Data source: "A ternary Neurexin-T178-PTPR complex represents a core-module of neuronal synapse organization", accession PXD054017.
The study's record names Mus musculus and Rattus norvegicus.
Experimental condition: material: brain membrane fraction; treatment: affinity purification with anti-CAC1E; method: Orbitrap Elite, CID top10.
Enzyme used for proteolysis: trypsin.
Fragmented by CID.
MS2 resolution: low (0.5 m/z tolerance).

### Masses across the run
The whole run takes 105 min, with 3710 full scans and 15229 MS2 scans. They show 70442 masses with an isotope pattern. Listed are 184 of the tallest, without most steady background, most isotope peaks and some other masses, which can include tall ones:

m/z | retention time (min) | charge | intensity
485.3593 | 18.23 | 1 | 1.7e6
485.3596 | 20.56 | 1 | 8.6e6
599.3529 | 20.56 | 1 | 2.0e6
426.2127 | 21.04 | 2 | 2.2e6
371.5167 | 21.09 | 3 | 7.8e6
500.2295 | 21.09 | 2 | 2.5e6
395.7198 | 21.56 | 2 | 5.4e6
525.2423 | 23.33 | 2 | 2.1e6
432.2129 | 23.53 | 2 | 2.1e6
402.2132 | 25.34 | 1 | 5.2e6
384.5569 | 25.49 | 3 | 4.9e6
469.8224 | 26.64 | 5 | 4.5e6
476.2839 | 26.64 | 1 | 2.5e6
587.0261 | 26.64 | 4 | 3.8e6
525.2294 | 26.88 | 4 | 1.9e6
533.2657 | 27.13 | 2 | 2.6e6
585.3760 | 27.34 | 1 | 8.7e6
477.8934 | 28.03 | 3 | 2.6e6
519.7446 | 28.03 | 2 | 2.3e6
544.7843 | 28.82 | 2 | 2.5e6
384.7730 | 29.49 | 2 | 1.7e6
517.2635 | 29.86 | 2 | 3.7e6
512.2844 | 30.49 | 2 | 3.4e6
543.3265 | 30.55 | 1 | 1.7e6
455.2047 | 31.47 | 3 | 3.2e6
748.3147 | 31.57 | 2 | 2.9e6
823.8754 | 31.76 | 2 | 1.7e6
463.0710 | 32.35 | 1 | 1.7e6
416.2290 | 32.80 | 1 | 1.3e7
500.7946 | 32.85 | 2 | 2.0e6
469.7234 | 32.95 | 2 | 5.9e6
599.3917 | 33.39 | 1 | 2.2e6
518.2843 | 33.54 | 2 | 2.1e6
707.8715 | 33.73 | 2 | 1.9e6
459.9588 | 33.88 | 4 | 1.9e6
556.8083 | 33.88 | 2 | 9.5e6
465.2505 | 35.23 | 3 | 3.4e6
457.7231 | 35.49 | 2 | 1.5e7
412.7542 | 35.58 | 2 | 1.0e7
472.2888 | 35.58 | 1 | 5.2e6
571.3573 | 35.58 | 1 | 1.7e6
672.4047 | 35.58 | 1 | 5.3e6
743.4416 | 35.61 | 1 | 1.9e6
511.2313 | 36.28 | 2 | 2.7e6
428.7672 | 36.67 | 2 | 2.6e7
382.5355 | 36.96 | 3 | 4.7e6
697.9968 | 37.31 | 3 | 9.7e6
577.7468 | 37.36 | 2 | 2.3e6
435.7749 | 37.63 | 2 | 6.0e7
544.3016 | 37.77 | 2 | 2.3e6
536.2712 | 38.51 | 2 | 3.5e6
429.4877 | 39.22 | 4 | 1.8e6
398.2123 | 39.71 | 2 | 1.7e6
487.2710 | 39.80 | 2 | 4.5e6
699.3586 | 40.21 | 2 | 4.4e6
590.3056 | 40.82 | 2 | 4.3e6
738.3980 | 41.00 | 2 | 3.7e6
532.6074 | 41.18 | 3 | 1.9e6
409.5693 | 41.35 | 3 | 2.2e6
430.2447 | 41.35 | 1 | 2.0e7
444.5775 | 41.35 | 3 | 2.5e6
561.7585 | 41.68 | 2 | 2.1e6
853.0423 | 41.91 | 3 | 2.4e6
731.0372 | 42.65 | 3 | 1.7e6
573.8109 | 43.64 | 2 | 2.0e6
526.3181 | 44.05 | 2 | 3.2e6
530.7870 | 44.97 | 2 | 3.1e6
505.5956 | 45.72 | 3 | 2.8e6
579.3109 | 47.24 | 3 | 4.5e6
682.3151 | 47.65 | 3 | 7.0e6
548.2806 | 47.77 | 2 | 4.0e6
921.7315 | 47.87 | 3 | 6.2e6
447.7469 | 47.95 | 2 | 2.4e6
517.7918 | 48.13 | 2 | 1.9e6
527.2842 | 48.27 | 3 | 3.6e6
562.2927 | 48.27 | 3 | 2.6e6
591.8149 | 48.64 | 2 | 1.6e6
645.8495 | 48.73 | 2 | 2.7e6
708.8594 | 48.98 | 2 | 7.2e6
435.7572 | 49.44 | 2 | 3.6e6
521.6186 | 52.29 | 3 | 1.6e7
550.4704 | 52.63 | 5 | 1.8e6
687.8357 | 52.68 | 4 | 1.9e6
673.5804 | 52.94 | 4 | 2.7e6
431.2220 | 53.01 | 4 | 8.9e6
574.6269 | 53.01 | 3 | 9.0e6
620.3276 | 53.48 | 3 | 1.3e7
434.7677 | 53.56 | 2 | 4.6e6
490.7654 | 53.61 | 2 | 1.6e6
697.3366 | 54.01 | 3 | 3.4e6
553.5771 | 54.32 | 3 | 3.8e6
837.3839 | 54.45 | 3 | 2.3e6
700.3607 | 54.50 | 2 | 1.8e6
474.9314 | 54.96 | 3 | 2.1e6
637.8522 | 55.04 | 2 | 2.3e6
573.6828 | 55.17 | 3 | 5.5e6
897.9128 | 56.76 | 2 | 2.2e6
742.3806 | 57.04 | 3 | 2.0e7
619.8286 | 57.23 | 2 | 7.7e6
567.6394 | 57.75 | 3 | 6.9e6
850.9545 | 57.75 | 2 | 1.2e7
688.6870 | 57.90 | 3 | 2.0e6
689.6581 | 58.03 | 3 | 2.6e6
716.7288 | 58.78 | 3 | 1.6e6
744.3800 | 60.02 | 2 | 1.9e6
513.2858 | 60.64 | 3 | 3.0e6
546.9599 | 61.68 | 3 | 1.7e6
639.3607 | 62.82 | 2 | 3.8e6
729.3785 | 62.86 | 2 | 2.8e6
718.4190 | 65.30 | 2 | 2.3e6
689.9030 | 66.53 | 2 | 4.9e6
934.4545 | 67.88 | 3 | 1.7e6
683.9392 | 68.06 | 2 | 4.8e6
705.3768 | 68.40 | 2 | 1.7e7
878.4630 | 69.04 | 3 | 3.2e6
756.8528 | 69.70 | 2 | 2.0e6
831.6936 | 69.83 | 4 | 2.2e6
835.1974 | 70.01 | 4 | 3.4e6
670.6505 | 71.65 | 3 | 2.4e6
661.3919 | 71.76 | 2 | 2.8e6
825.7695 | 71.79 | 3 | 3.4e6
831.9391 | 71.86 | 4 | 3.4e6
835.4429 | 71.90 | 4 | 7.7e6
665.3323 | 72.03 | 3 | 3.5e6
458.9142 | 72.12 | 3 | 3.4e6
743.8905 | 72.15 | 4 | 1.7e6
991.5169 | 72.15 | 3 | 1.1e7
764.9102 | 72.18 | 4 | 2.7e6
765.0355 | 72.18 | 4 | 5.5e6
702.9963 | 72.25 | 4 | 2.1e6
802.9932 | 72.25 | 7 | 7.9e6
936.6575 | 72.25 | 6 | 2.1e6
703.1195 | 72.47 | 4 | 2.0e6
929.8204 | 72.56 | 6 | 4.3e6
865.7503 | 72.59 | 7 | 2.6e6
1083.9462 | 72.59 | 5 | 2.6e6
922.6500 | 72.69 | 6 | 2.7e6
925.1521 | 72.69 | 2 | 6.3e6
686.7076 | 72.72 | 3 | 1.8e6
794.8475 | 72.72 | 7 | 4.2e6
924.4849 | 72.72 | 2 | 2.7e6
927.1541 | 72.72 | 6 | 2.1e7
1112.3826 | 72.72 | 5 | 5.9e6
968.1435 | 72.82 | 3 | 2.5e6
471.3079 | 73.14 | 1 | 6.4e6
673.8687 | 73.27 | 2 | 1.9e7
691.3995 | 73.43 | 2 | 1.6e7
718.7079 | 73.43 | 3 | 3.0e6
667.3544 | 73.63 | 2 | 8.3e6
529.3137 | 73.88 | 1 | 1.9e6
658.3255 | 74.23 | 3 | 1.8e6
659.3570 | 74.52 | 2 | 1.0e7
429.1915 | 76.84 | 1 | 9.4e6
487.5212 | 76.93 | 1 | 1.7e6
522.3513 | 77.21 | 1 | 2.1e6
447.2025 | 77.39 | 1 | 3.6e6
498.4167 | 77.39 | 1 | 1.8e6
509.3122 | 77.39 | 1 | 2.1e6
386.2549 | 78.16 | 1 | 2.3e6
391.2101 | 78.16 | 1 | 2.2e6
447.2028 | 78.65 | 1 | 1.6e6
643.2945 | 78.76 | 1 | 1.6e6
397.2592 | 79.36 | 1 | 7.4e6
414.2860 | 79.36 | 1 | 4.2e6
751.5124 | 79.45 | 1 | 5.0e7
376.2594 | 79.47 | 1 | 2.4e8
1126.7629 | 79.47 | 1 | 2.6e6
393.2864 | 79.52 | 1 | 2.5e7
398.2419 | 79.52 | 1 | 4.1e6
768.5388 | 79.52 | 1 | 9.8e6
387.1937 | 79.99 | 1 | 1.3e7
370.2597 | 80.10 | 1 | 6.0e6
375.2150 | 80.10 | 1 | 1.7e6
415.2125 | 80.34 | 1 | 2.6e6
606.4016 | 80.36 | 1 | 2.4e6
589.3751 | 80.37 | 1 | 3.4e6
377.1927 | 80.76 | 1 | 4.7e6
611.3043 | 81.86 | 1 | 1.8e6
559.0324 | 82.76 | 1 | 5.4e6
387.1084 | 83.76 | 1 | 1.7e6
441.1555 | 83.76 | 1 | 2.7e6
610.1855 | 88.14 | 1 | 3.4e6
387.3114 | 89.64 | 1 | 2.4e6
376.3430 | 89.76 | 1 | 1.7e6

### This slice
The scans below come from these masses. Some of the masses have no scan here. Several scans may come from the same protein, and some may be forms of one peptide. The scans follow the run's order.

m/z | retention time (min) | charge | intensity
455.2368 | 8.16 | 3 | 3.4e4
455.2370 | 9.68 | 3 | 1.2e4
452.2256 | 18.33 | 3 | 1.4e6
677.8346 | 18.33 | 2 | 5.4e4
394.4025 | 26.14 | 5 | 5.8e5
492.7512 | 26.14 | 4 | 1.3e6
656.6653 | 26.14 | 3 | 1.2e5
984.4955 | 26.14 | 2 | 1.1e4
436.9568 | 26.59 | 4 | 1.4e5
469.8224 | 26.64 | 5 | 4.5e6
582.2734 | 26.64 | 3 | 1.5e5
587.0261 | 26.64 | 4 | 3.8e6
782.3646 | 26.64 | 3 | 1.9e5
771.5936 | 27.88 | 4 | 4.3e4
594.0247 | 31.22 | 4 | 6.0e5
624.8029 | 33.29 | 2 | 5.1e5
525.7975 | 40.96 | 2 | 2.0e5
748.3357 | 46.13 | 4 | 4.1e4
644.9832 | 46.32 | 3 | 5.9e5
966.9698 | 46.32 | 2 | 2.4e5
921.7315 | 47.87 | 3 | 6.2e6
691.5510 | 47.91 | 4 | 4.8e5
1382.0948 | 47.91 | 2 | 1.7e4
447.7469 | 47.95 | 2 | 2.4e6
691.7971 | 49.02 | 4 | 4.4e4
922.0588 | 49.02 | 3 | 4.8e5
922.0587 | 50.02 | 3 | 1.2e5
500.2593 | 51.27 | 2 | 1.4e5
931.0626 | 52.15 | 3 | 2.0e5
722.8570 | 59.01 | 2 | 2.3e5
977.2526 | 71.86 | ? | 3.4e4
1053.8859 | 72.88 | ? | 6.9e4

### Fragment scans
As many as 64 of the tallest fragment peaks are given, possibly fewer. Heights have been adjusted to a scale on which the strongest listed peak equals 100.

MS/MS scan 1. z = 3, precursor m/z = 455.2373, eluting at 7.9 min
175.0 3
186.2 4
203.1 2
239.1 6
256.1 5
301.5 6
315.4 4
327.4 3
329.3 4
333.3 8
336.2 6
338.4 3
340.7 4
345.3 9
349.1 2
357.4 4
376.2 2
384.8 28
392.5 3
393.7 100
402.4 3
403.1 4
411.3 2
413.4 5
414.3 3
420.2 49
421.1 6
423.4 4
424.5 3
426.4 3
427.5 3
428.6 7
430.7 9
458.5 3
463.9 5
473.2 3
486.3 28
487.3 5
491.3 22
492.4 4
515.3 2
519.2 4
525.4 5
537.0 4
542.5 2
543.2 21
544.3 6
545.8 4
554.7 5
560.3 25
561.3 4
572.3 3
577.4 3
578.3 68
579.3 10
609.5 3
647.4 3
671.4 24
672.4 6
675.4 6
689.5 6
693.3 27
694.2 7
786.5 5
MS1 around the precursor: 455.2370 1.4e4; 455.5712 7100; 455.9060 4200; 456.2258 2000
Explained peaks:
- y1+, 175.0
- y4+, 420.2
- y5+, 491.3
- y6+, 578.3
- y7+, 693.3
- y11++, 554.7
- b2+, 256.1
- b4+, 486.3
- b5+, 543.2
- b6+, 671.4
- b7++, 393.7
- y6-H2O+, 560.3
- y9-H2O++, 430.7
- b2-NH3+, 239.1
- b7-H2O++, 384.8
- a3+, 329.3
- y4+ iso1, 421.1
- b4+ iso1, 487.3
- y5+ iso1, 492.4
- b5+ iso1, 544.3
- y6+ iso1, 579.3
- b6+ iso1, 672.4
- y7+ iso1, 694.2
Matches:
1. VRTEGKDSASASR - confident

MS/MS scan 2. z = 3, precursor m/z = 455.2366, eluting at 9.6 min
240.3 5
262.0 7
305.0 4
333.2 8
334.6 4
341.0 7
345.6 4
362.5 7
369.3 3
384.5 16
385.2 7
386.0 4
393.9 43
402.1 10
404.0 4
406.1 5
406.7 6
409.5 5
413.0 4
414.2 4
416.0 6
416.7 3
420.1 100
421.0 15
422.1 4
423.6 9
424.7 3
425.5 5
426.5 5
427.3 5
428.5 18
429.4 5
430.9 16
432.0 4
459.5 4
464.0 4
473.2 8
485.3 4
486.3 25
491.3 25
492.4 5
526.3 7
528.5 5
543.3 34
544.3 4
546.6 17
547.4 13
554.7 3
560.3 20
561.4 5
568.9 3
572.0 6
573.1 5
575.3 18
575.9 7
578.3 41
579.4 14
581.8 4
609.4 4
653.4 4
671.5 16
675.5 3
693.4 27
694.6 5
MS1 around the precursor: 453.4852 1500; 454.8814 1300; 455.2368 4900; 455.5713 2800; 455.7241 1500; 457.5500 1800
The same precursor as scan 1, but 2 min later. Recurring here: scan 1's b4+, b5+, b6+, b7++, y4+, y5+, y6+ and y7+.
Explained peaks:
- y3+, 333.2
- y4+, 420.1
- y5+, 491.3
- y6+, 578.3
- y7+, 693.4
- b4+, 486.3
- b5+, 543.3
- b6+, 671.5
- b7++, 393.9
- y6-H2O+, 560.3
- y9-H2O++, 430.9
- b9++ or y5-H2O+, 473.2
- y4+ iso1, 421.0
- y5+ iso1, 492.4
- b5+ iso1, 544.3
- y6-H2O+ iso1, 561.4
- y6+ iso1, 579.4
- y7+ iso1, 694.6
Matches:
1. VRTEGKDSASASR - confident

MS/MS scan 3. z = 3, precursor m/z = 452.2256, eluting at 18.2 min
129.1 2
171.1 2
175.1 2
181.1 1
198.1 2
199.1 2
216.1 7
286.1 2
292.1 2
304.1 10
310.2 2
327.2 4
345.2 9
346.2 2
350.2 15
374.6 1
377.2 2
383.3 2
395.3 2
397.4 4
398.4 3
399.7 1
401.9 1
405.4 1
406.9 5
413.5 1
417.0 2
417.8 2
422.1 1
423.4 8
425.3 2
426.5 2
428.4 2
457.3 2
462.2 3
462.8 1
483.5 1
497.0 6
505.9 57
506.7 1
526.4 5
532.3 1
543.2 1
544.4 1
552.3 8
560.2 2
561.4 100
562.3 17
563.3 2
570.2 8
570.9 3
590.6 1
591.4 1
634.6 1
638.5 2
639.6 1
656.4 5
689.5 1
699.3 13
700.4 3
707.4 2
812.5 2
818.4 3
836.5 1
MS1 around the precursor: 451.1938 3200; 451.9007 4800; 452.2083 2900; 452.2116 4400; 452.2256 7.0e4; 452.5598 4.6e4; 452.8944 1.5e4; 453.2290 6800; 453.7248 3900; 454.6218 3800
Explained peaks:
- y2+, 304.1
- y4+, 562.3
- y5+, 699.3
- y5++, 350.2
- y6++, 406.9
- y8++, 505.9
- y9++, 570.2
- b2+, 216.1
- b3+, 345.2
- b6+, 656.4
- b7++, 397.4
- b8++, 462.2
- y9-H2O++, 561.4
- b3-H2O+, 327.2
- y4+ iso1, 563.3
- y5+ iso1, 700.4
Matches:
1. SKEPTIHEEER - confident

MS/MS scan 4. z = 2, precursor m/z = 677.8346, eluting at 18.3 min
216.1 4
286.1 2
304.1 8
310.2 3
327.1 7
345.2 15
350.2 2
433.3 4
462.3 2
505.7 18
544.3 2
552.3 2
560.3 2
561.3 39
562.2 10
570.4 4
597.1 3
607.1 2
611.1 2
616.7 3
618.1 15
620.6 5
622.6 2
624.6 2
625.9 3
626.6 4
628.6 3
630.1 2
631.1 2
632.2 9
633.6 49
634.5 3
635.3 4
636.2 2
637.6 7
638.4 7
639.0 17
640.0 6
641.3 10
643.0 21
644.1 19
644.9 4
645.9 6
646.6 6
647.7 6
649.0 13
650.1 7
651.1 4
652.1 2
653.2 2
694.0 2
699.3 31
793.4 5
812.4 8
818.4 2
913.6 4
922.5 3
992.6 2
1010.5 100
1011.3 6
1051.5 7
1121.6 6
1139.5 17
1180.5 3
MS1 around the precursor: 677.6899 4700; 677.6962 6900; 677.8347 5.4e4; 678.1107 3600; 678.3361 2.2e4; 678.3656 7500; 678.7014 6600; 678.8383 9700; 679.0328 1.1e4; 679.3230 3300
The same neutral mass as scan 3, at another charge and at about the same time. Shared peaks include that scan's b2+, b3+, y2+, y4+, y5+, y8++ and y9++.
Explained peaks:
- y2+, 304.1
- y3+, 433.3
- y4+, 562.2
- y5+, 699.3
- y6+, 812.4
- y7+, 913.6
- y8+, 1010.5
- y8++, 505.7
- y9+, 1139.5
- y9++, 570.4
- b2+, 216.1
- b3+, 345.2
- b7+, 793.4
- b8+, 922.5
- b9+, 1051.5
- b10+, 1180.5
- y2-H2O+, 286.1
- y4-H2O+, 544.3
- y9-H2O+, 1121.6
- y9-H2O++, 561.3
- b3-H2O+, 327.1
- b6-H2O+, 638.4
Matches:
1. SKEPTIHEEER - confident

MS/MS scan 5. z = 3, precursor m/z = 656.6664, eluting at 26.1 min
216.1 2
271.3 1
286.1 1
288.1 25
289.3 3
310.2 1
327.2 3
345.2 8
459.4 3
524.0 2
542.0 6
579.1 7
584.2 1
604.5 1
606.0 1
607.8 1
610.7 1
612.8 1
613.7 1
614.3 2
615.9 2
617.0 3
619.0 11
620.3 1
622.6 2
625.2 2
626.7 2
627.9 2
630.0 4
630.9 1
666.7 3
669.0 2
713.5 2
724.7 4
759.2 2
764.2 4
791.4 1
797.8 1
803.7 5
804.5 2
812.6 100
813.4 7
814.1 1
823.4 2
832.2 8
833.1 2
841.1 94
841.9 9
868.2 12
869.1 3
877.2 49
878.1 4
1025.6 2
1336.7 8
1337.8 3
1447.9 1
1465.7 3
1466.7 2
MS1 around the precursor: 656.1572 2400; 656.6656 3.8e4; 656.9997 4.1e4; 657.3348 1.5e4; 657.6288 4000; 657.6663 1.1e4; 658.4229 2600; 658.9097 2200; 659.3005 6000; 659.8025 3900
Compared with scan 3, this peptide measures about 613.32 Da heavier. Recurring here: scan 3's b3+. Moved by the same mass, divided by the ion's charge: that scan's y8++ to 812.6 (y13++ here), y9++ to 877.2 (y14++ here).
Explained peaks:
- y2+, 288.1
- y7++, 459.4
- y12++, 764.2
- y13++, 812.6
- y13+++, 542.0
- y14++, 877.2
- y15+++, 627.9
- b3+, 345.2
- b11+, 1336.7
- b14++, 841.1
- y5-H2O+, 614.3
- y13-H2O++, 803.7
- y14-H2O++, 868.2
- b3-H2O+, 327.2
- b11+ iso1, 1337.8
Matches:
1. SKEPTIHEEERTQDLR - confident

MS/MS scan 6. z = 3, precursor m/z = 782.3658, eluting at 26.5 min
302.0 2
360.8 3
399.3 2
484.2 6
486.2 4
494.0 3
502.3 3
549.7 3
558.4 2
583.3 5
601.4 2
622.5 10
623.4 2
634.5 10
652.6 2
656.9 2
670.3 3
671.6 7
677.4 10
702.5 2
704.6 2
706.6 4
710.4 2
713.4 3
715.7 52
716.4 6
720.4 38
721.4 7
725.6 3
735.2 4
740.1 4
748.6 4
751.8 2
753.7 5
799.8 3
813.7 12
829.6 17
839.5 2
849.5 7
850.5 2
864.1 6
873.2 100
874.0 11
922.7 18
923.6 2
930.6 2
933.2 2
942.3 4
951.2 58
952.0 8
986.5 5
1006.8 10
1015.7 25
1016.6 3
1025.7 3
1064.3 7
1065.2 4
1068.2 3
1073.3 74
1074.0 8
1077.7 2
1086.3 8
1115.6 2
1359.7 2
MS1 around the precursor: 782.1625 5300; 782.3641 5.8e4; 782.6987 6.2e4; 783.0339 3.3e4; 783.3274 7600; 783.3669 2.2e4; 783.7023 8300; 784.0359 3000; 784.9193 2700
Explained peaks:
- y3+, 399.3
- y4+, 486.2
- y6+, 720.4
- y6++, 360.8
- y7+, 849.5
- y8+, 986.5
- y9+, 1115.6
- y9++, 558.4
- y10++, 622.5
- y14++, 829.6
- y15++, 873.2
- y16++, 922.7
- y17++, 951.2
- y17+++, 634.5
- y18++, 1015.7
- y18+++, 677.4
- y19++, 1073.3
- b5+, 502.3
- b6+, 601.4
- b13+, 1359.7
- b15++, 813.7
- b17++, 930.6
- b20++, 1086.3
- y18-H2O++, 1006.8
- b5-H2O+, 484.2
- b6-H2O+, 583.3
- b7-H2O+, 670.3
- y12++ or y19+++, 715.7
- y6+ iso1, 721.4
- y7+ iso1, 850.5
Matches:
1. SLDEGVSVEGEKEHEPHSSHR - confident

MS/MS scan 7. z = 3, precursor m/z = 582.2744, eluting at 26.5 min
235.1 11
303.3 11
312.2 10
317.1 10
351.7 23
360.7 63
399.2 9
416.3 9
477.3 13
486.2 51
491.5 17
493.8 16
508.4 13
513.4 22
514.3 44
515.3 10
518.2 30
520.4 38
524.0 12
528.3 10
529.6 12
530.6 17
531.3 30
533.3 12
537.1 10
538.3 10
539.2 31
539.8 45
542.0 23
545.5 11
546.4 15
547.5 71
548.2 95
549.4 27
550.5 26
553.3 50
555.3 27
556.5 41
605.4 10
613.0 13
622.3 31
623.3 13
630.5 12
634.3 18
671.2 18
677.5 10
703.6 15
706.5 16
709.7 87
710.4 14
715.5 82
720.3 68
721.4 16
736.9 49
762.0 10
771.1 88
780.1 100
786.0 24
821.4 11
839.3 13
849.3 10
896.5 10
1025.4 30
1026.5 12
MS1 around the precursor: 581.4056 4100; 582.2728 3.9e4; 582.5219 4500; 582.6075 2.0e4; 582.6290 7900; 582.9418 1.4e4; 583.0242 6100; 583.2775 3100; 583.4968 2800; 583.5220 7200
Compared with scan 6, the neutral mass is about 600.27 Da lighter. The two peak together, so the shorter may have broken off the longer in the ion source. Recurring here: that scan's y3+, y4+, y6+, y6++, y7+ and y10++. Moved by the same mass, divided by the ion's charge: that scan's b15++ to 513.4 (b9++ here), b20++ to 786.0 (b14++ here), y18++ to 715.5 (y12++ here).
Explained peaks:
- y2+, 312.2
- y3+, 399.2
- y4+, 486.2
- y6+, 720.3
- y6++, 360.7
- y7+, 849.3
- y8++, 493.8
- y10++, 622.3
- y12++, 715.5
- y13++, 780.1
- y13+++, 520.4
- b8+, 896.5
- b9+, 1025.4
- b9++, 513.4
- b14++, 786.0
- y5-H2O+, 605.4
- y6+ iso1, 721.4
- b9+ iso1, 1026.5
Matches:
1. SVEGEKEHEPHSSHR - confident

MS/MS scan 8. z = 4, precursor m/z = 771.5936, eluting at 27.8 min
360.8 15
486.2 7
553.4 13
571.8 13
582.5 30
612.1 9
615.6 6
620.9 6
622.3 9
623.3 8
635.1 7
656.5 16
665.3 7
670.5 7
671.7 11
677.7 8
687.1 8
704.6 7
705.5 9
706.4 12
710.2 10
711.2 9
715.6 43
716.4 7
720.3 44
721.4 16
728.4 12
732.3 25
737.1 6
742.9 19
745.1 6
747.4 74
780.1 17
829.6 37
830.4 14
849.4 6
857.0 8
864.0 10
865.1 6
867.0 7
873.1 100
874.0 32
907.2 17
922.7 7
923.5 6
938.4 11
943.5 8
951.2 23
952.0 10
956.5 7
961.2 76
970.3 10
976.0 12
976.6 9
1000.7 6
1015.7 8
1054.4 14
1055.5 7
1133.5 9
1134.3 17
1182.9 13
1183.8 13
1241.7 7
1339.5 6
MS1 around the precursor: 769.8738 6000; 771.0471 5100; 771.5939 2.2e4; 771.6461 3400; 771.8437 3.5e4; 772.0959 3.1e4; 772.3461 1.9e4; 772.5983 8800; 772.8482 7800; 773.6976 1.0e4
Explained peaks:
- y4+, 486.2
- y6+, 720.3
- y6++, 360.8
- y7+, 849.4
- y10++, 622.3
- y11++, 687.1
- y13++, 780.1
- y14++, 829.6
- y14+++, 553.4
- y15++, 873.1
- y15+++, 582.5
- y16++, 922.7
- y17++, 951.2
- y18++, 1015.7
- b9+, 1054.4
- b11++, 620.9
- b12+, 1339.5
- b12++, 670.5
- b21++, 1182.9
- y15-H2O++, 864.0
- b7-H3PO4+, 728.4
- b9-H3PO4+, 956.5
- b11-H3PO4++, 571.8
- b12-H3PO4+, 1241.7
- b19-H3PO4++, 1000.7
- b21-H3PO4++, 1133.5
- y12++ or y19+++, 715.6
- y25+++ or b18-H2O++, 976.0
- p-H3PO4++++, 747.4
- y6+ iso1, 721.4
- b9+ iso1, 1055.5
Matches:
1. SAS[Phospho]QERSLDEGVSVEGEKEHEPHSSHR - possible
2. SASQERS[Phospho]LDEGVSVEGEKEHEPHSSHR - unlikely
3. S[Phospho]ASQERSLDEGVSVEGEKEHEPHSSHR - unlikely

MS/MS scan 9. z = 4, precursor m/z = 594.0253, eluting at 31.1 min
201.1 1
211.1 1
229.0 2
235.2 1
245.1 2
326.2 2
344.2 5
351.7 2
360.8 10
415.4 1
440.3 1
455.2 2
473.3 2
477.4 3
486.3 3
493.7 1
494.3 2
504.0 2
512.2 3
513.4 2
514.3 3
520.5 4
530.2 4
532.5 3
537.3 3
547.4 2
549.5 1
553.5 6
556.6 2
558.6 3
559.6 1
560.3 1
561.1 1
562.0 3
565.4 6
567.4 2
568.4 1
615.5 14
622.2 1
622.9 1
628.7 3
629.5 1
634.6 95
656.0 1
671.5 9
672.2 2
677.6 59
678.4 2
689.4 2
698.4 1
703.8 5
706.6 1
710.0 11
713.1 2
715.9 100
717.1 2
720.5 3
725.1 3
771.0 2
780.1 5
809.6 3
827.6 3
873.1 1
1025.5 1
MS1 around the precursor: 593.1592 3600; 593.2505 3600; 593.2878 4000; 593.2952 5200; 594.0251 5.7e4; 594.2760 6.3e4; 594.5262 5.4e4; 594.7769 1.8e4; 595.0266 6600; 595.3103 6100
Against scan 6, this peptide measures about 28.00 Da heavier. Recurring here: that scan's y4+, y6+, y6++, y17+++ and y18+++. Moved by the same mass, divided by the ion's charge: scan 6's b5+ to 530.2, b15++ to 827.6.
Explained peaks:
- y4+, 486.3
- y6+, 720.5
- y6++, 360.8
- y13++, 780.1
- y16+++, 615.5
- y17+++, 634.6
- y18+++, 677.6
- b2+, 229.0
- b3+, 344.2
- b4+, 473.3
- b5+, 530.2
- b15++, 827.6
- y18-H2O+++, 671.5
- y19-H2O+++, 710.0
- b4-H2O+, 455.2
- b5-H2O+, 512.2
Matches:
1. [Formyl]-SLDEGVSVEGEKEHEPHSSHR - likely
2. S[Formyl]LDEGVSVEGEKEHEPHSSHR - unlikely

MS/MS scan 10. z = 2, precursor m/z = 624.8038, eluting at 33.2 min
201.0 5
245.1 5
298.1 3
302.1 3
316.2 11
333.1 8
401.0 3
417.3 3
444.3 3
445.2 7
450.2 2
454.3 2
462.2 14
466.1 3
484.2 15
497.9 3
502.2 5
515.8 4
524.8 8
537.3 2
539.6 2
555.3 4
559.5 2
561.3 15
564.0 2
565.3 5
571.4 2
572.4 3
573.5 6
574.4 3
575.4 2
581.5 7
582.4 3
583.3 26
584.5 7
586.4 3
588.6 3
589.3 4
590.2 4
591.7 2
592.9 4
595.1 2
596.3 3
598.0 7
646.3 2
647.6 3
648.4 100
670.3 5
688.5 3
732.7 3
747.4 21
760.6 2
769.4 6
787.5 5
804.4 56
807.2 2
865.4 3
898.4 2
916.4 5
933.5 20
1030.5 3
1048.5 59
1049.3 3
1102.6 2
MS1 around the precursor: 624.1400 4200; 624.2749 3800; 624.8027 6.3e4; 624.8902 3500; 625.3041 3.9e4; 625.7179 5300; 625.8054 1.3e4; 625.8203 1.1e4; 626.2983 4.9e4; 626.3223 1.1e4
Explained peaks:
- y3+, 333.1
- y4+, 462.2
- y5+, 561.3
- y6+, 648.4
- y7+, 747.4
- y8+, 804.4
- y9+, 933.5
- y10+, 1048.5
- y10++, 524.8
- b3+, 316.2
- b5+, 502.2
- b11+, 1102.6
- y4-H2O+, 444.3
- y10-H2O+, 1030.5
- b5-H2O+, 484.2
- b6-H2O+, 583.3
- b7-H2O+, 670.3
- b8-H2O+, 769.4
- b9-H2O+, 898.4
- a4+, 417.3
- b6-H2O+ iso1, 584.5
Matches:
1. SLDEGVSVEGEK - confident

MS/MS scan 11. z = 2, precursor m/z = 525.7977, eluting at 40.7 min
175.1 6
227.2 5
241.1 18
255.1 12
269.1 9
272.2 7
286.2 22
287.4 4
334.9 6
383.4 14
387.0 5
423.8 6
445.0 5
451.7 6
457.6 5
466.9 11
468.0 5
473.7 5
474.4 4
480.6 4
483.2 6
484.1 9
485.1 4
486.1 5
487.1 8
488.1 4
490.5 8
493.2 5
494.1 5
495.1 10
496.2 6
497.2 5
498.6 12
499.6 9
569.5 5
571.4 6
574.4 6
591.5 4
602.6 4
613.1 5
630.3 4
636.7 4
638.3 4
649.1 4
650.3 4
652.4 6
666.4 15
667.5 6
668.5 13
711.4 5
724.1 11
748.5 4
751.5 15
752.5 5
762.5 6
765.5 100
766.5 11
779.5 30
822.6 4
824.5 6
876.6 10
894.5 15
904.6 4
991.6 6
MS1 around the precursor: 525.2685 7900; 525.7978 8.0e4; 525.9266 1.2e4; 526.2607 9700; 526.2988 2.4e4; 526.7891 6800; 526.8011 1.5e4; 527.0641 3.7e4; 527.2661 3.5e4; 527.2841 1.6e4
Explained peaks:
- y1+, 175.1
- y2+, 272.2
- y4+, 571.4
- y5+, 668.5
- y6+, 765.5
- y7+, 894.5
- b2+, 286.2
- b3+, 383.4
- b5+, 666.4
- b6+, 779.5
- b7+, 876.6
- y6-NH3+, 748.5
- b2-NH3+, 269.1
- b6-NH3+, 762.5
- a6+, 751.5
- b5+ iso1, 667.5
- y6+ iso1, 766.5
Matches:
1. REPPWLPR - confident

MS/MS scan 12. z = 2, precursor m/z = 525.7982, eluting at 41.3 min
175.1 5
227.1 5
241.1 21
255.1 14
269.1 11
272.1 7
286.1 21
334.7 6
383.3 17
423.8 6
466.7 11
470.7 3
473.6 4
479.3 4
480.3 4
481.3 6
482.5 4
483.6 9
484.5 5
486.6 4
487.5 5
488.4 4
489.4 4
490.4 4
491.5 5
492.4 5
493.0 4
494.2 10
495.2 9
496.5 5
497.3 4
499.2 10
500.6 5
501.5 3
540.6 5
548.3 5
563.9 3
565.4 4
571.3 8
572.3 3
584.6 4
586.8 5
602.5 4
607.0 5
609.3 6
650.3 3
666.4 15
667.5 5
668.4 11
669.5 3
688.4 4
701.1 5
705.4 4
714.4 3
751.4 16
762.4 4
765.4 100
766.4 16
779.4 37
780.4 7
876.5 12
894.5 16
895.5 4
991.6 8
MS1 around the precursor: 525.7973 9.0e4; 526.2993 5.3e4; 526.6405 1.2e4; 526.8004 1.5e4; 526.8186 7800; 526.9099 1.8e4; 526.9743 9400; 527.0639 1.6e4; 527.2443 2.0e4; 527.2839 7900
Same precursor as scan 11. Recurring here: scan 11's b6+, b7+, y1+, y2+, y4+, y5+, y6+ and y7+.
Explained peaks:
- y1+, 175.1
- y2+, 272.1
- y4+, 571.3
- y5+, 668.4
- y5++, 334.7
- y6+, 765.4
- y7+, 894.5
- b2+, 286.1
- b3+, 383.3
- b4+, 480.3
- b5+, 666.4
- b6+, 779.4
- b7+, 876.5
- y2-NH3+, 255.1
- y5-H2O+, 650.3
- b2-NH3+, 269.1
- b6-NH3+, 762.4
- a6+, 751.4
- y4+ iso1, 572.3
- b5+ iso1, 667.5
- y5+ iso1, 669.5
- y6+ iso1, 766.4
- b6+ iso1, 780.4
- y7+ iso1, 895.5
Matches:
1. REPPWLPR - confident

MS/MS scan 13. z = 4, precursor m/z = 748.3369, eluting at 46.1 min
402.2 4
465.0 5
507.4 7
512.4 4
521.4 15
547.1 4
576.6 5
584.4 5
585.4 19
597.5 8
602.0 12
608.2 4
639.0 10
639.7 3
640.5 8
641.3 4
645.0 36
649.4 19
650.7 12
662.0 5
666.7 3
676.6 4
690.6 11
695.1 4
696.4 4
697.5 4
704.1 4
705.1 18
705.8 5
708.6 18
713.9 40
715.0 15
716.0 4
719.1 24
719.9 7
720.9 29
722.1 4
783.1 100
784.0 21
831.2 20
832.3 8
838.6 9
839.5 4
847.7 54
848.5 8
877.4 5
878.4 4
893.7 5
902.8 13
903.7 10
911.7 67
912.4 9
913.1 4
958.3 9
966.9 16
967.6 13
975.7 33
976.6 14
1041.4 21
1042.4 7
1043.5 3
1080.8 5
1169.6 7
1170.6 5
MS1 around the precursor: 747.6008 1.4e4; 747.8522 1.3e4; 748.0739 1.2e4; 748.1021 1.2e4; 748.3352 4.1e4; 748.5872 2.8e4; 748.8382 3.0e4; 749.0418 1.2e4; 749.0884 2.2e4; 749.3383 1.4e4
Explained peaks:
- y3+, 402.2
- y10++, 597.5
- y12++, 690.6
- y13++, 719.1
- y15++, 783.1
- y16++, 847.7
- y17++, 911.7
- y18++, 975.7
- y18+++, 650.7
- y20++, 1080.8
- y20+++, 720.9
- b7+, 831.2
- b9+, 1041.4
- b9++, 521.4
- b10+, 1169.6
- b10++, 585.4
- b11++, 649.4
- b12++, 713.9
- y7-NH3+, 877.4
- y16-H2O++, 838.6
- b7+ iso1, 832.3
- b9+ iso1, 1042.4
- b10+ iso1, 1170.6
Matches:
1. SC[Carbamidomethyl]HGNC[Carbamidomethyl]DPIQQEAGGGETVVTFEDRAR - confident

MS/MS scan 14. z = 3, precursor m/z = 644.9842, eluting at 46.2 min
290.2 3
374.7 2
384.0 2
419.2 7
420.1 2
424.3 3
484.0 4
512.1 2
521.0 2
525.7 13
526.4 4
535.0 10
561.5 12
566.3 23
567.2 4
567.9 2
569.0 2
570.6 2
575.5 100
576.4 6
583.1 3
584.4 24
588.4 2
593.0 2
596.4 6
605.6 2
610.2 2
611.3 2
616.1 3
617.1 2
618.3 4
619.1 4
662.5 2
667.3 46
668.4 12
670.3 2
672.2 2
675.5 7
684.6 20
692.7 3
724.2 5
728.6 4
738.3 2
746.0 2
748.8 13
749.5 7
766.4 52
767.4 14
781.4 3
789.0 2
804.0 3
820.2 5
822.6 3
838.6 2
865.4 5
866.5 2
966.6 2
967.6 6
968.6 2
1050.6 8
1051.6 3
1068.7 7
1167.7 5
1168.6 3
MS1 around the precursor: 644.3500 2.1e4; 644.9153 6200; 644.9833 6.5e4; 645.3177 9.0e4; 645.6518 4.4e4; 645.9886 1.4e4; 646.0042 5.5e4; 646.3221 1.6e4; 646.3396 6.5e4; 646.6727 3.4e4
Explained peaks:
- y2+, 290.2
- y3+, 419.2
- y4+, 566.3
- y6+, 766.4
- y7+, 865.4
- y11++, 605.6
- b8+, 781.4
- b9+, 838.6
- b10+, 967.6
- b11+, 1068.7
- b11++, 535.0
- b12+, 1167.7
- b12++, 584.4
- b14++, 684.6
- b16++, 822.6
- b11-H2O+, 1050.6
- b11-H2O++, 525.7
- b12-H2O++, 575.5
- b15-H2O++, 748.8
- y5+ or b6+, 667.3
- y3+ iso1, 420.1
- y4+ iso1, 567.2
- y6+ iso1, 767.4
- y7+ iso1, 866.5
- b10+ iso1, 968.6
- b12+ iso1, 1168.6
Matches:
1. PIQQEAGGGETVVTFEDR - confident

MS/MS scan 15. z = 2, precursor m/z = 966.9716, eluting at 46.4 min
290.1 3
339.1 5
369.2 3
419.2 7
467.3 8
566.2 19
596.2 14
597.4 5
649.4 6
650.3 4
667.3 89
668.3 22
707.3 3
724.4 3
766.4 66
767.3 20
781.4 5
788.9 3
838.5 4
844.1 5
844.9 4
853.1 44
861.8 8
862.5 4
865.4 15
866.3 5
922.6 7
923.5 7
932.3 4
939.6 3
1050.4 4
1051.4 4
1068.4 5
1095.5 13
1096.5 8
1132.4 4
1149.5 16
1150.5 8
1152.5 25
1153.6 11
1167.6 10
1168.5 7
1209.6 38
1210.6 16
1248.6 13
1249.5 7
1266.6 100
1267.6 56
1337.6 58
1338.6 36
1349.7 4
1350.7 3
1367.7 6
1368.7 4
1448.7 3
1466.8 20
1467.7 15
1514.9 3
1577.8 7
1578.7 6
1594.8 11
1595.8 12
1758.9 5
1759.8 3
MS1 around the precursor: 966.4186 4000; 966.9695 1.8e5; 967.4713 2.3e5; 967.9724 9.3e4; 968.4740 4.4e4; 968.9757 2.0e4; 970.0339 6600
Same neutral mass as scan 14, at another charge and at about the same time. Shared peaks include scan 14's b9+, b11+, b12+, y2+, y3+, y4+, y6+ and y7+.
Explained peaks:
- y2+, 290.1
- y3+, 419.2
- y4+, 566.2
- y6+, 766.4
- y7+, 865.4
- y9+, 1095.5
- y10+, 1152.5
- y11+, 1209.6
- y12+, 1266.6
- y13+, 1337.6
- y14+, 1466.8
- y15+, 1594.8
- y16++, 861.8
- b3+, 339.1
- b4+, 467.3
- b5+, 596.2
- b7+, 724.4
- b8+, 781.4
- b9+, 838.5
- b11+, 1068.4
- b12+, 1167.6
- b14+, 1367.7
- b15+, 1514.9
- b17+, 1758.9
- y14-H2O+, 1448.7
- y15-NH3+, 1577.8
- y15-H2O++, 788.9
- y16-H2O++, 853.1
- b7-NH3+, 707.3
- b11-H2O+, 1050.4
- b11-NH3+, 1051.4
- b12-H2O+, 1149.5
- b14-H2O+, 1349.7
- y5+ or b6+, 667.3
- b13-H2O+ or y12-H2O+, 1248.6
- b5+ iso1, 597.4
- y6+ iso1, 767.3
- y7+ iso1, 866.3
- y9+ iso1, 1096.5
- y10+ iso1, 1153.6
- b12+ iso1, 1168.5
- y11+ iso1, 1210.6
- y12+ iso1, 1267.6
- y13+ iso1, 1338.6
- b14+ iso1, 1368.7
- y14+ iso1, 1467.7
- y15-NH3+ iso1, 1578.7
- y15+ iso1, 1595.8
- b17+ iso1, 1759.8
Matches:
1. PIQQEAGGGETVVTFEDR - confident

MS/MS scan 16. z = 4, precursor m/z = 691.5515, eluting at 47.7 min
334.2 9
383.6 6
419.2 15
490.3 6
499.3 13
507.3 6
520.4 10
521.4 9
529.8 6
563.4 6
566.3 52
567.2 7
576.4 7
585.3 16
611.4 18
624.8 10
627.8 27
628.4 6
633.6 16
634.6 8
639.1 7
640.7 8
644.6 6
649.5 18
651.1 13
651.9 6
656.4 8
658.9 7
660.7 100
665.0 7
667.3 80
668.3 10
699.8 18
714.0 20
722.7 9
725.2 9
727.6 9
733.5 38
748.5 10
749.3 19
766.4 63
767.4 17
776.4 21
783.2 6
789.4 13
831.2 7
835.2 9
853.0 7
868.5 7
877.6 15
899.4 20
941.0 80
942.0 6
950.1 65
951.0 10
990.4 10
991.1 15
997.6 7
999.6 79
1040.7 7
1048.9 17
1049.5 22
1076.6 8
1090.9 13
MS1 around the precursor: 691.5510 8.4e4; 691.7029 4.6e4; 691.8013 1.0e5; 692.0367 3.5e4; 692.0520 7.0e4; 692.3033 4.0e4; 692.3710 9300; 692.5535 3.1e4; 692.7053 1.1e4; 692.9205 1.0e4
Compared with scan 13, this peptide measures about 227.14 Da lighter. Shared peaks include scan 13's b7+, b10++, b11++ and b12++.
Explained peaks:
- y3+, 419.2
- y4+, 566.3
- y5+, 667.3
- y5++, 334.2
- y6+, 766.4
- b7+, 831.2
- b10++, 585.3
- b11++, 649.5
- b12++, 714.0
- b16++, 835.2
- b17++, 899.4
- b18++, 950.1
- b19++, 999.6
- b20++, 1048.9
- y16-H2O++, 853.0
- b18-H2O++, 941.0
- b19-H2O++, 990.4
- b13++ or y6-NH3+, 749.3
- y4+ iso1, 567.2
- y5+ iso1, 668.3
- y6+ iso1, 767.4
Matches:
1. SC[Carbamidomethyl]HGNC[Carbamidomethyl]DPIQQEAGGGETVVTFEDR - confident

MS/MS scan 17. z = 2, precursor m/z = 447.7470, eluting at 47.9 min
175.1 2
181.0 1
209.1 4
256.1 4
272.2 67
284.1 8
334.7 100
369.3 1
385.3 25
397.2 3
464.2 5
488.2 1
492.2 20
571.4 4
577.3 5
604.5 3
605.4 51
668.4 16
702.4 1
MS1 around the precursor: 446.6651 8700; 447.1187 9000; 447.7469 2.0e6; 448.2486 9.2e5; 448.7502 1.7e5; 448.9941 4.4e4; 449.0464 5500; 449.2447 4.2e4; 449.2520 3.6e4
Relative to scan 11, the neutral mass is about 156.10 Da lighter. Recurring here: that scan's y1+, y2+, y4+ and y5+.
Explained peaks:
- y1+, 175.1
- y2+, 272.2
- y3+, 385.3
- y4+, 571.4
- y5+, 668.4
- y5++, 334.7
- b2-H2O+, 209.1
- b4-H2O+, 492.2
- b5-H2O+, 605.4
- b6-H2O+, 702.4
Matches:
1. EPPWLPR - confident

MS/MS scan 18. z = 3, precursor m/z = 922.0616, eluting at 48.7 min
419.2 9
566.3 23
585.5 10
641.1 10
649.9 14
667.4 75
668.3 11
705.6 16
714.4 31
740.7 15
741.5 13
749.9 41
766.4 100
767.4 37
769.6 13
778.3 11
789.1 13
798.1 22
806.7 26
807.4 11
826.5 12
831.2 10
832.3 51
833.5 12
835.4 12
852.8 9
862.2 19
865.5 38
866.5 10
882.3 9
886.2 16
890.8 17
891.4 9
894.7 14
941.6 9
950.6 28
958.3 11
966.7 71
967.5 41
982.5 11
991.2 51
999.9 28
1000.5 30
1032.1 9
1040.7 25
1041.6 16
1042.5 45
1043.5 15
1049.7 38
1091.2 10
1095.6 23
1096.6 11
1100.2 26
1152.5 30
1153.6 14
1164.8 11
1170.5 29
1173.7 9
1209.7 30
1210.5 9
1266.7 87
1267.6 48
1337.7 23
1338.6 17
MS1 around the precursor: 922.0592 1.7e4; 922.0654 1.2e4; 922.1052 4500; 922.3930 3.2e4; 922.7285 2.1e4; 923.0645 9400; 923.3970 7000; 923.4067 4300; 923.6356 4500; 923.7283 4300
Explained peaks:
- y3+, 419.2
- y4+, 566.3
- y5+, 667.4
- y6+, 766.4
- y7+, 865.5
- y8+, 966.7
- y9+, 1095.6
- y10+, 1152.5
- y11+, 1209.7
- y12+, 1266.7
- y13+, 1337.7
- y16++, 862.2
- b7+, 832.3
- b9+, 1042.5
- b10+, 1170.5
- b11++, 649.9
- b12++, 714.4
- b13++, 749.9
- b14++, 778.3
- b15++, 806.7
- b16++, 835.4
- b18++, 950.6
- b19++, 999.9
- b20++, 1049.7
- b21++, 1100.2
- b22++, 1173.7
- b16-H2O++, 826.5
- b18-H2O++, 941.6
- b19-H2O++, 991.2
- b20-H2O++, 1040.7
- b21-H2O++, 1091.2
- y15++ or b15-H2O++, 798.1
- y5+ iso1, 668.3
- y6+ iso1, 767.4
- y7+ iso1, 866.5
- y8+ iso1, 967.5
- b9+ iso1, 1043.5
- y9+ iso1, 1096.6
- y10+ iso1, 1153.6
- y11+ iso1, 1210.5
- y12+ iso1, 1267.6
- y13+ iso1, 1338.6
Matches:
1. SC[Carbamidomethyl]HGN[Deamidated]C[Carbamidomethyl]DPIQQEAGGGETVVTFEDR - possible
2. SC[Carbamidomethyl]HGNC[Carbamidomethyl]DPIQ[Deamidated]QEAGGGETVVTFEDR - unlikely

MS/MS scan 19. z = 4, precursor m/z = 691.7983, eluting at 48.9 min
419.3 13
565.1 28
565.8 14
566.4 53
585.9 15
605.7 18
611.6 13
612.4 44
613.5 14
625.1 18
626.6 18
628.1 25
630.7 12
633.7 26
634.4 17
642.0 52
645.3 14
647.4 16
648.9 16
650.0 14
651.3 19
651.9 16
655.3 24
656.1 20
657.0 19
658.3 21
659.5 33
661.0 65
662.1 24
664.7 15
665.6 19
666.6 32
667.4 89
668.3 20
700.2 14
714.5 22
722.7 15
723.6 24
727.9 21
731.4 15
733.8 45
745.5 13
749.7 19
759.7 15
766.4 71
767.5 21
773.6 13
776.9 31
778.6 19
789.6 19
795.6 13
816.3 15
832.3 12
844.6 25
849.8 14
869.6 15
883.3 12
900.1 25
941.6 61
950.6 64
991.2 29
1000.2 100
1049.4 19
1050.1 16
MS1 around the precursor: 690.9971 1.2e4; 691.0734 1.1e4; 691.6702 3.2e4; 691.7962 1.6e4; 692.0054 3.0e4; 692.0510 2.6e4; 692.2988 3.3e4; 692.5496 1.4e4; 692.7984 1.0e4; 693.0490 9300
Against scan 16, the neutral mass is about 0.99 Da heavier. The peaks in common include scan 16's b12++, b18++, y3+, y4+, y5+ and y6+.
Explained peaks:
- y3+, 419.3
- y4+, 566.4
- y5+, 667.4
- y6+, 766.4
- y14++, 733.8
- b7+, 832.3
- b10++, 585.9
- b12++, 714.5
- b14++, 778.6
- b17++, 900.1
- b18++, 950.6
- b19++, 1000.2
- b20++, 1049.4
- b18-H2O++, 941.6
- y5+ iso1, 668.3
- y6+ iso1, 767.5
Matches:
1. SC[Carbamidomethyl]HGN[Deamidated]C[Carbamidomethyl]DPIQQEAGGGETVVTFEDR - likely
2. SC[Carbamidomethyl]HGNC[Carbamidomethyl]DPIQ[Deamidated]QEAGGGETVVTFEDR - unlikely
3. SC[Carbamidomethyl]HGNC[Carbamidomethyl]DPIQQ[Deamidated]EAGGGETVVTFEDR - unlikely

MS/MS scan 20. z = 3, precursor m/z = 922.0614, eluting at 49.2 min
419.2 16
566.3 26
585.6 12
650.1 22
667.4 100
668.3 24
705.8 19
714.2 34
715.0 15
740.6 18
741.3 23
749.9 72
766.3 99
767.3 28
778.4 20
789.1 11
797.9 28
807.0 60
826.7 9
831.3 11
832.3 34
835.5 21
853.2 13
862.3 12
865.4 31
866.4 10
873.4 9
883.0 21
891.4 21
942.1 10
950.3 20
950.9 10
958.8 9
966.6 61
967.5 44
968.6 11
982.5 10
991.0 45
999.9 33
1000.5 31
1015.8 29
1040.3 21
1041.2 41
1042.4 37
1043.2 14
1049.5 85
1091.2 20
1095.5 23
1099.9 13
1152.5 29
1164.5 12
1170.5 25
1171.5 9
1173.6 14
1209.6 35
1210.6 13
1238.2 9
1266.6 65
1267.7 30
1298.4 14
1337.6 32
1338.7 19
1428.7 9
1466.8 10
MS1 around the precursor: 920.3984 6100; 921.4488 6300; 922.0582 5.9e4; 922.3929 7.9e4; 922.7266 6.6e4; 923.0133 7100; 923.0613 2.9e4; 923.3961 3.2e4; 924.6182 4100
Against scan 16, this peptide measures about 0.99 Da heavier. The peaks in common include scan 16's b12++, b16++, b18++, b19++, y3+, y4+, y5+ and y6+.
Explained peaks:
- y3+, 419.2
- y4+, 566.3
- y5+, 667.4
- y6+, 766.3
- y7+, 865.4
- y8+, 966.6
- y9+, 1095.5
- y10+, 1152.5
- y11+, 1209.6
- y12+, 1266.6
- y13+, 1337.6
- y14+, 1466.8
- y16++, 862.3
- b7+, 831.3
- b9+, 1041.2
- b10+, 1170.5
- b10++, 585.6
- b11+, 1298.4
- b12++, 714.2
- b13++, 749.9
- b14++, 778.4
- b15++, 807.0
- b16++, 835.5
- b18++, 950.3
- b19++, 999.9
- b20++, 1049.5
- b21++, 1099.9
- b22++, 1173.6
- b23++, 1238.2
- b19-H2O++, 991.0
- b21-H2O++, 1091.2
- b22-H2O++, 1164.5
- y15++ or b15-H2O++, 797.9
- y5+ iso1, 668.3
- y6+ iso1, 767.3
- y7+ iso1, 866.4
- b10+ iso1, 1171.5
- y11+ iso1, 1210.6
- y12+ iso1, 1267.7
- y13+ iso1, 1338.7
Matches:
1. SC[Carbamidomethyl]HGNC[Carbamidomethyl]DPIQ[Deamidated]QEAGGGETVVTFEDR - likely
2. SC[Carbamidomethyl]HGN[Deamidated]C[Carbamidomethyl]DPIQQEAGGGETVVTFEDR - unlikely

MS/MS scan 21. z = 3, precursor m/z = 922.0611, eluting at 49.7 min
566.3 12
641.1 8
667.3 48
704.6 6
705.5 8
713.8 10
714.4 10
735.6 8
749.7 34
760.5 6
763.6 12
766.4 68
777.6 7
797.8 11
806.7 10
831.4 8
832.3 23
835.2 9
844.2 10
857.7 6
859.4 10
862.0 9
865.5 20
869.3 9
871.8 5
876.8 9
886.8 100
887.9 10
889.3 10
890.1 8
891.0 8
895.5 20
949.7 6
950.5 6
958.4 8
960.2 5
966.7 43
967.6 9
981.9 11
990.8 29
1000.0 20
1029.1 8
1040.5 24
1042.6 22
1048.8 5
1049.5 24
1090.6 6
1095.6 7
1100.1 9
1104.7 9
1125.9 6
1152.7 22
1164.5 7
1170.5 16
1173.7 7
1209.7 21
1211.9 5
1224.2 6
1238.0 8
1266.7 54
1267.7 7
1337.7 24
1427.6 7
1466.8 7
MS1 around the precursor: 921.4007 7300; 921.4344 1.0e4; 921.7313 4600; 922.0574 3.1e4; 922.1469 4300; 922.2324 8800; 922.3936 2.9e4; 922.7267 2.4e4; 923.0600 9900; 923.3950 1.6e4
Against scan 16, this peptide measures about 0.98 Da heavier. Recurring here: scan 16's b12++, b18++, b19++, y4+, y5+ and y6+.
Explained peaks:
- y4+, 566.3
- y5+, 667.3
- y6+, 766.4
- y7+, 865.5
- y9+, 1095.6
- y10+, 1152.7
- y11+, 1209.7
- y12+, 1266.7
- y13+, 1337.7
- y14+, 1466.8
- y16++, 862.0
- y20++, 1104.7
- b7+, 832.3
- b9+, 1042.6
- b10+, 1170.5
- b12+, 1427.6
- b12++, 714.4
- b13++, 749.7
- b18++, 950.5
- b19++, 1000.0
- b20++, 1049.5
- b21++, 1100.1
- b22++, 1173.7
- b23++, 1238.0
- b17-H2O++, 891.0
- b20-H2O++, 1040.5
- y15++ or b15-H2O++, 797.8
- y8+ or y18++, 966.7
- y12+ iso1, 1267.7
Matches:
1. SC[Carbamidomethyl]HGN[Deamidated]C[Carbamidomethyl]DPIQQEAGGGETVVTFEDR - probable

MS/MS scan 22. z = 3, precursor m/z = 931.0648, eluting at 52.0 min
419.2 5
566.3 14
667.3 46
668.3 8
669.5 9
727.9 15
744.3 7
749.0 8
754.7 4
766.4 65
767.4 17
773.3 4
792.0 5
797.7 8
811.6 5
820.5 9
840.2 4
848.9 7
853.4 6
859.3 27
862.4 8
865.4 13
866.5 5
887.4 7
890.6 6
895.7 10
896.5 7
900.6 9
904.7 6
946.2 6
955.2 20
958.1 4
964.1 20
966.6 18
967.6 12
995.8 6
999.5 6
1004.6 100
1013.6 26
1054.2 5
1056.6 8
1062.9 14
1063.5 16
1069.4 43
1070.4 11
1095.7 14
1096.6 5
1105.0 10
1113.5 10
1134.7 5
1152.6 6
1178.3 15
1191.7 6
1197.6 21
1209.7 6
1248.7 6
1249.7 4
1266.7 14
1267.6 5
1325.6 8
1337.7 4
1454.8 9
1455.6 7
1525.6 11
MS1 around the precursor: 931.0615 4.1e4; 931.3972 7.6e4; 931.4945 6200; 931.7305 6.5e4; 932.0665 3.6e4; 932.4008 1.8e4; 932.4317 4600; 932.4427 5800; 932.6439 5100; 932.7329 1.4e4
Explained peaks:
- y3+, 419.2
- y4+, 566.3
- y5+, 667.3
- y6+, 766.4
- y7+, 865.4
- y8+, 966.6
- y11+, 1209.7
- y12+, 1266.7
- y13+, 1337.7
- y13++, 669.5
- b6+, 744.3
- b7+, 859.3
- b9+, 1069.4
- b10+, 1197.6
- b11+, 1325.6
- b12++, 727.9
- b13+, 1525.6
- b14++, 792.0
- b15++, 820.5
- b16++, 848.9
- b18++, 964.1
- b19++, 1013.6
- b20++, 1062.9
- b21++, 1113.5
- y10-H2O+, 1134.7
- y11-H2O+, 1191.7
- y18-H2O++, 958.1
- b18-H2O++, 955.2
- b19-H2O++, 1004.6
- b22-H2O++, 1178.3
- y9+ or y20-H2O++, 1095.7
- y5+ iso1, 668.3
- y6+ iso1, 767.4
- y7+ iso1, 866.5
- y8+ iso1, 967.6
- b9+ iso1, 1070.4
- y12+ iso1, 1267.6
Matches:
1. [Formyl]-SC[Carbamidomethyl]HGNC[Carbamidomethyl]DPIQQEAGGGETVVTFEDR - possible
2. S[Formyl]C[Carbamidomethyl]HGNC[Carbamidomethyl]DPIQQEAGGGETVVTFEDR - unlikely

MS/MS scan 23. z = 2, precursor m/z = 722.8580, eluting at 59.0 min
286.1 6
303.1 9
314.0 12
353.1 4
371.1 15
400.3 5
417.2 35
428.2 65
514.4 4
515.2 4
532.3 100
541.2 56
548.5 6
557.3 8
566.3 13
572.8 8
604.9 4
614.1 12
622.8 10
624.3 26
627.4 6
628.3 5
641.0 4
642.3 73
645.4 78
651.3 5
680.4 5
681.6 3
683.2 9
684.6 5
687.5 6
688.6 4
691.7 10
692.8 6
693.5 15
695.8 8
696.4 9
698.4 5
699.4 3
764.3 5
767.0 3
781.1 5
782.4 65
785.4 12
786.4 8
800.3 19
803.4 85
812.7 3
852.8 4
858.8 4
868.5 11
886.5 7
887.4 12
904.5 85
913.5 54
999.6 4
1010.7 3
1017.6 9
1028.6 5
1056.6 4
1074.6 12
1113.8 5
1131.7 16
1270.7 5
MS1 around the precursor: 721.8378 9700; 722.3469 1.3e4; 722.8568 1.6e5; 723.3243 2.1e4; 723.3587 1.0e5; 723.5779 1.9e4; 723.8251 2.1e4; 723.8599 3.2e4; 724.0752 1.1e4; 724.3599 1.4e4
Explained peaks:
- y2+, 303.1
- y3+, 417.2
- y4+, 532.3
- y5+, 645.4
- y7+, 803.4
- y8+, 904.5
- y9+, 1017.6
- y10+, 1074.6
- y11+, 1131.7
- y11++, 566.3
- y12++, 622.8
- y13++, 680.4
- b3+, 314.0
- b4+, 371.1
- b5+, 428.2
- b6+, 541.2
- b7+, 642.3
- b9+, 800.3
- b10+, 913.5
- b11+, 1028.6
- b13+, 1270.7
- y4-NH3+, 515.2
- y5-H2O+, 627.4
- y6-H2O+, 698.4
- y7-H2O+, 785.4
- y8-H2O+, 886.5
- y8-NH3+, 887.4
- y9-H2O+, 999.6
- y10-H2O+, 1056.6
- y11-H2O++, 557.3
- y12-H2O++, 614.1
- b4-H2O+, 353.1
- b7-H2O+, 624.3
- b9-H2O+, 782.4
Matches:
1. [Formyl]-GDIGGLTSALDNQR - probable

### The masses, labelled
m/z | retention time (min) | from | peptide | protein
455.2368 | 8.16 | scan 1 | VRTEGKDSASASR | Cacna1e
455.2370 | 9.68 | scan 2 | VRTEGKDSASASR | Cacna1e
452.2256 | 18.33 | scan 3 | SKEPTIHEEER | Cacna1e
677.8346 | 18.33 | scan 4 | SKEPTIHEEER | Cacna1e
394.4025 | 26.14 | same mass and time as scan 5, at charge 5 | SKEPTIHEEERTQDLR | Cacna1e
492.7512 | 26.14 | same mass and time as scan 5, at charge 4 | SKEPTIHEEERTQDLR | Cacna1e
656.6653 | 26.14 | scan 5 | SKEPTIHEEERTQDLR | Cacna1e
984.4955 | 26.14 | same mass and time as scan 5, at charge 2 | SKEPTIHEEERTQDLR | Cacna1e
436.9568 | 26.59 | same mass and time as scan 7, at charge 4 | SVEGEKEHEPHSSHR | Cacna1e
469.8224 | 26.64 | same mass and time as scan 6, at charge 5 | SLDEGVSVEGEKEHEPHSSHR | Cacna1e
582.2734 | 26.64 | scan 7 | SVEGEKEHEPHSSHR | Cacna1e
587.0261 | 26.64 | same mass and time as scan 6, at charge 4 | SLDEGVSVEGEKEHEPHSSHR | Cacna1e
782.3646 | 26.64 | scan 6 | SLDEGVSVEGEKEHEPHSSHR | Cacna1e
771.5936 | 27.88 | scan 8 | SAS[Phospho]QERSLDEGVSVEGEKEHEPHSSHR (site uncertain) | Cacna1e
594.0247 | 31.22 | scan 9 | [Formyl]-SLDEGVSVEGEKEHEPHSSHR (site uncertain) | Cacna1e
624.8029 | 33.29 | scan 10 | SLDEGVSVEGEK | Cacna1e
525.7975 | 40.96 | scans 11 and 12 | REPPWLPR | Cacna1e
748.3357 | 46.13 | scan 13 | SC[Carbamidomethyl]HGNC[Carbamidomethyl]DPIQQEAGGGETVVTFEDRAR | Cacna1e
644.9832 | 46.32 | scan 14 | PIQQEAGGGETVVTFEDR | Cacna1e
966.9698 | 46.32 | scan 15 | PIQQEAGGGETVVTFEDR | Cacna1e
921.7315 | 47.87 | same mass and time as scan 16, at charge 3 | SC[Carbamidomethyl]HGNC[Carbamidomethyl]DPIQQEAGGGETVVTFEDR | Cacna1e
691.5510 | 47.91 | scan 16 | SC[Carbamidomethyl]HGNC[Carbamidomethyl]DPIQQEAGGGETVVTFEDR | Cacna1e
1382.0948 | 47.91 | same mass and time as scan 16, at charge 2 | SC[Carbamidomethyl]HGNC[Carbamidomethyl]DPIQQEAGGGETVVTFEDR | Cacna1e
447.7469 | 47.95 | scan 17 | EPPWLPR | Cacna1e
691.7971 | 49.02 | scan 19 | SC[Carbamidomethyl]HGN[Deamidated]C[Carbamidomethyl]DPIQQEAGGGETVVTFEDR (site uncertain) | Cacna1e
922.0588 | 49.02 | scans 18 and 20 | SC[Carbamidomethyl]HGNC[Carbamidomethyl]DPIQ[Deamidated]QEAGGGETVVTFEDR (site uncertain) | Cacna1e
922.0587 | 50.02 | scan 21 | SC[Carbamidomethyl]HGN[Deamidated]C[Carbamidomethyl]DPIQQEAGGGETVVTFEDR | Cacna1e
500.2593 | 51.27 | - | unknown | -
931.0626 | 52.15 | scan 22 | [Formyl]-SC[Carbamidomethyl]HGNC[Carbamidomethyl]DPIQQEAGGGETVVTFEDR (only a guess) | Cacna1e, if the peptide is right
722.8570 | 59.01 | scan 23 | [Formyl]-GDIGGLTSALDNQR | Cacna1e
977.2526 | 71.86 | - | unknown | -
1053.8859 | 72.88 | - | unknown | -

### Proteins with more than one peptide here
- Scans 1, 2, 3, 4, 5, 6, 7, 8, 9, 10, 11, 12, 13, 14, 15, 16, 17, 18, 19, 20, 21 and 23: 13 peptides of Voltage-dependent R-type calcium channel subunit alpha-1E (Cacna1e, Q61290, Mus musculus). These scans cover residues 859-872, 880-914, 927-939 and 942-984 of its 2272 residues. Scan 22 may belong here too.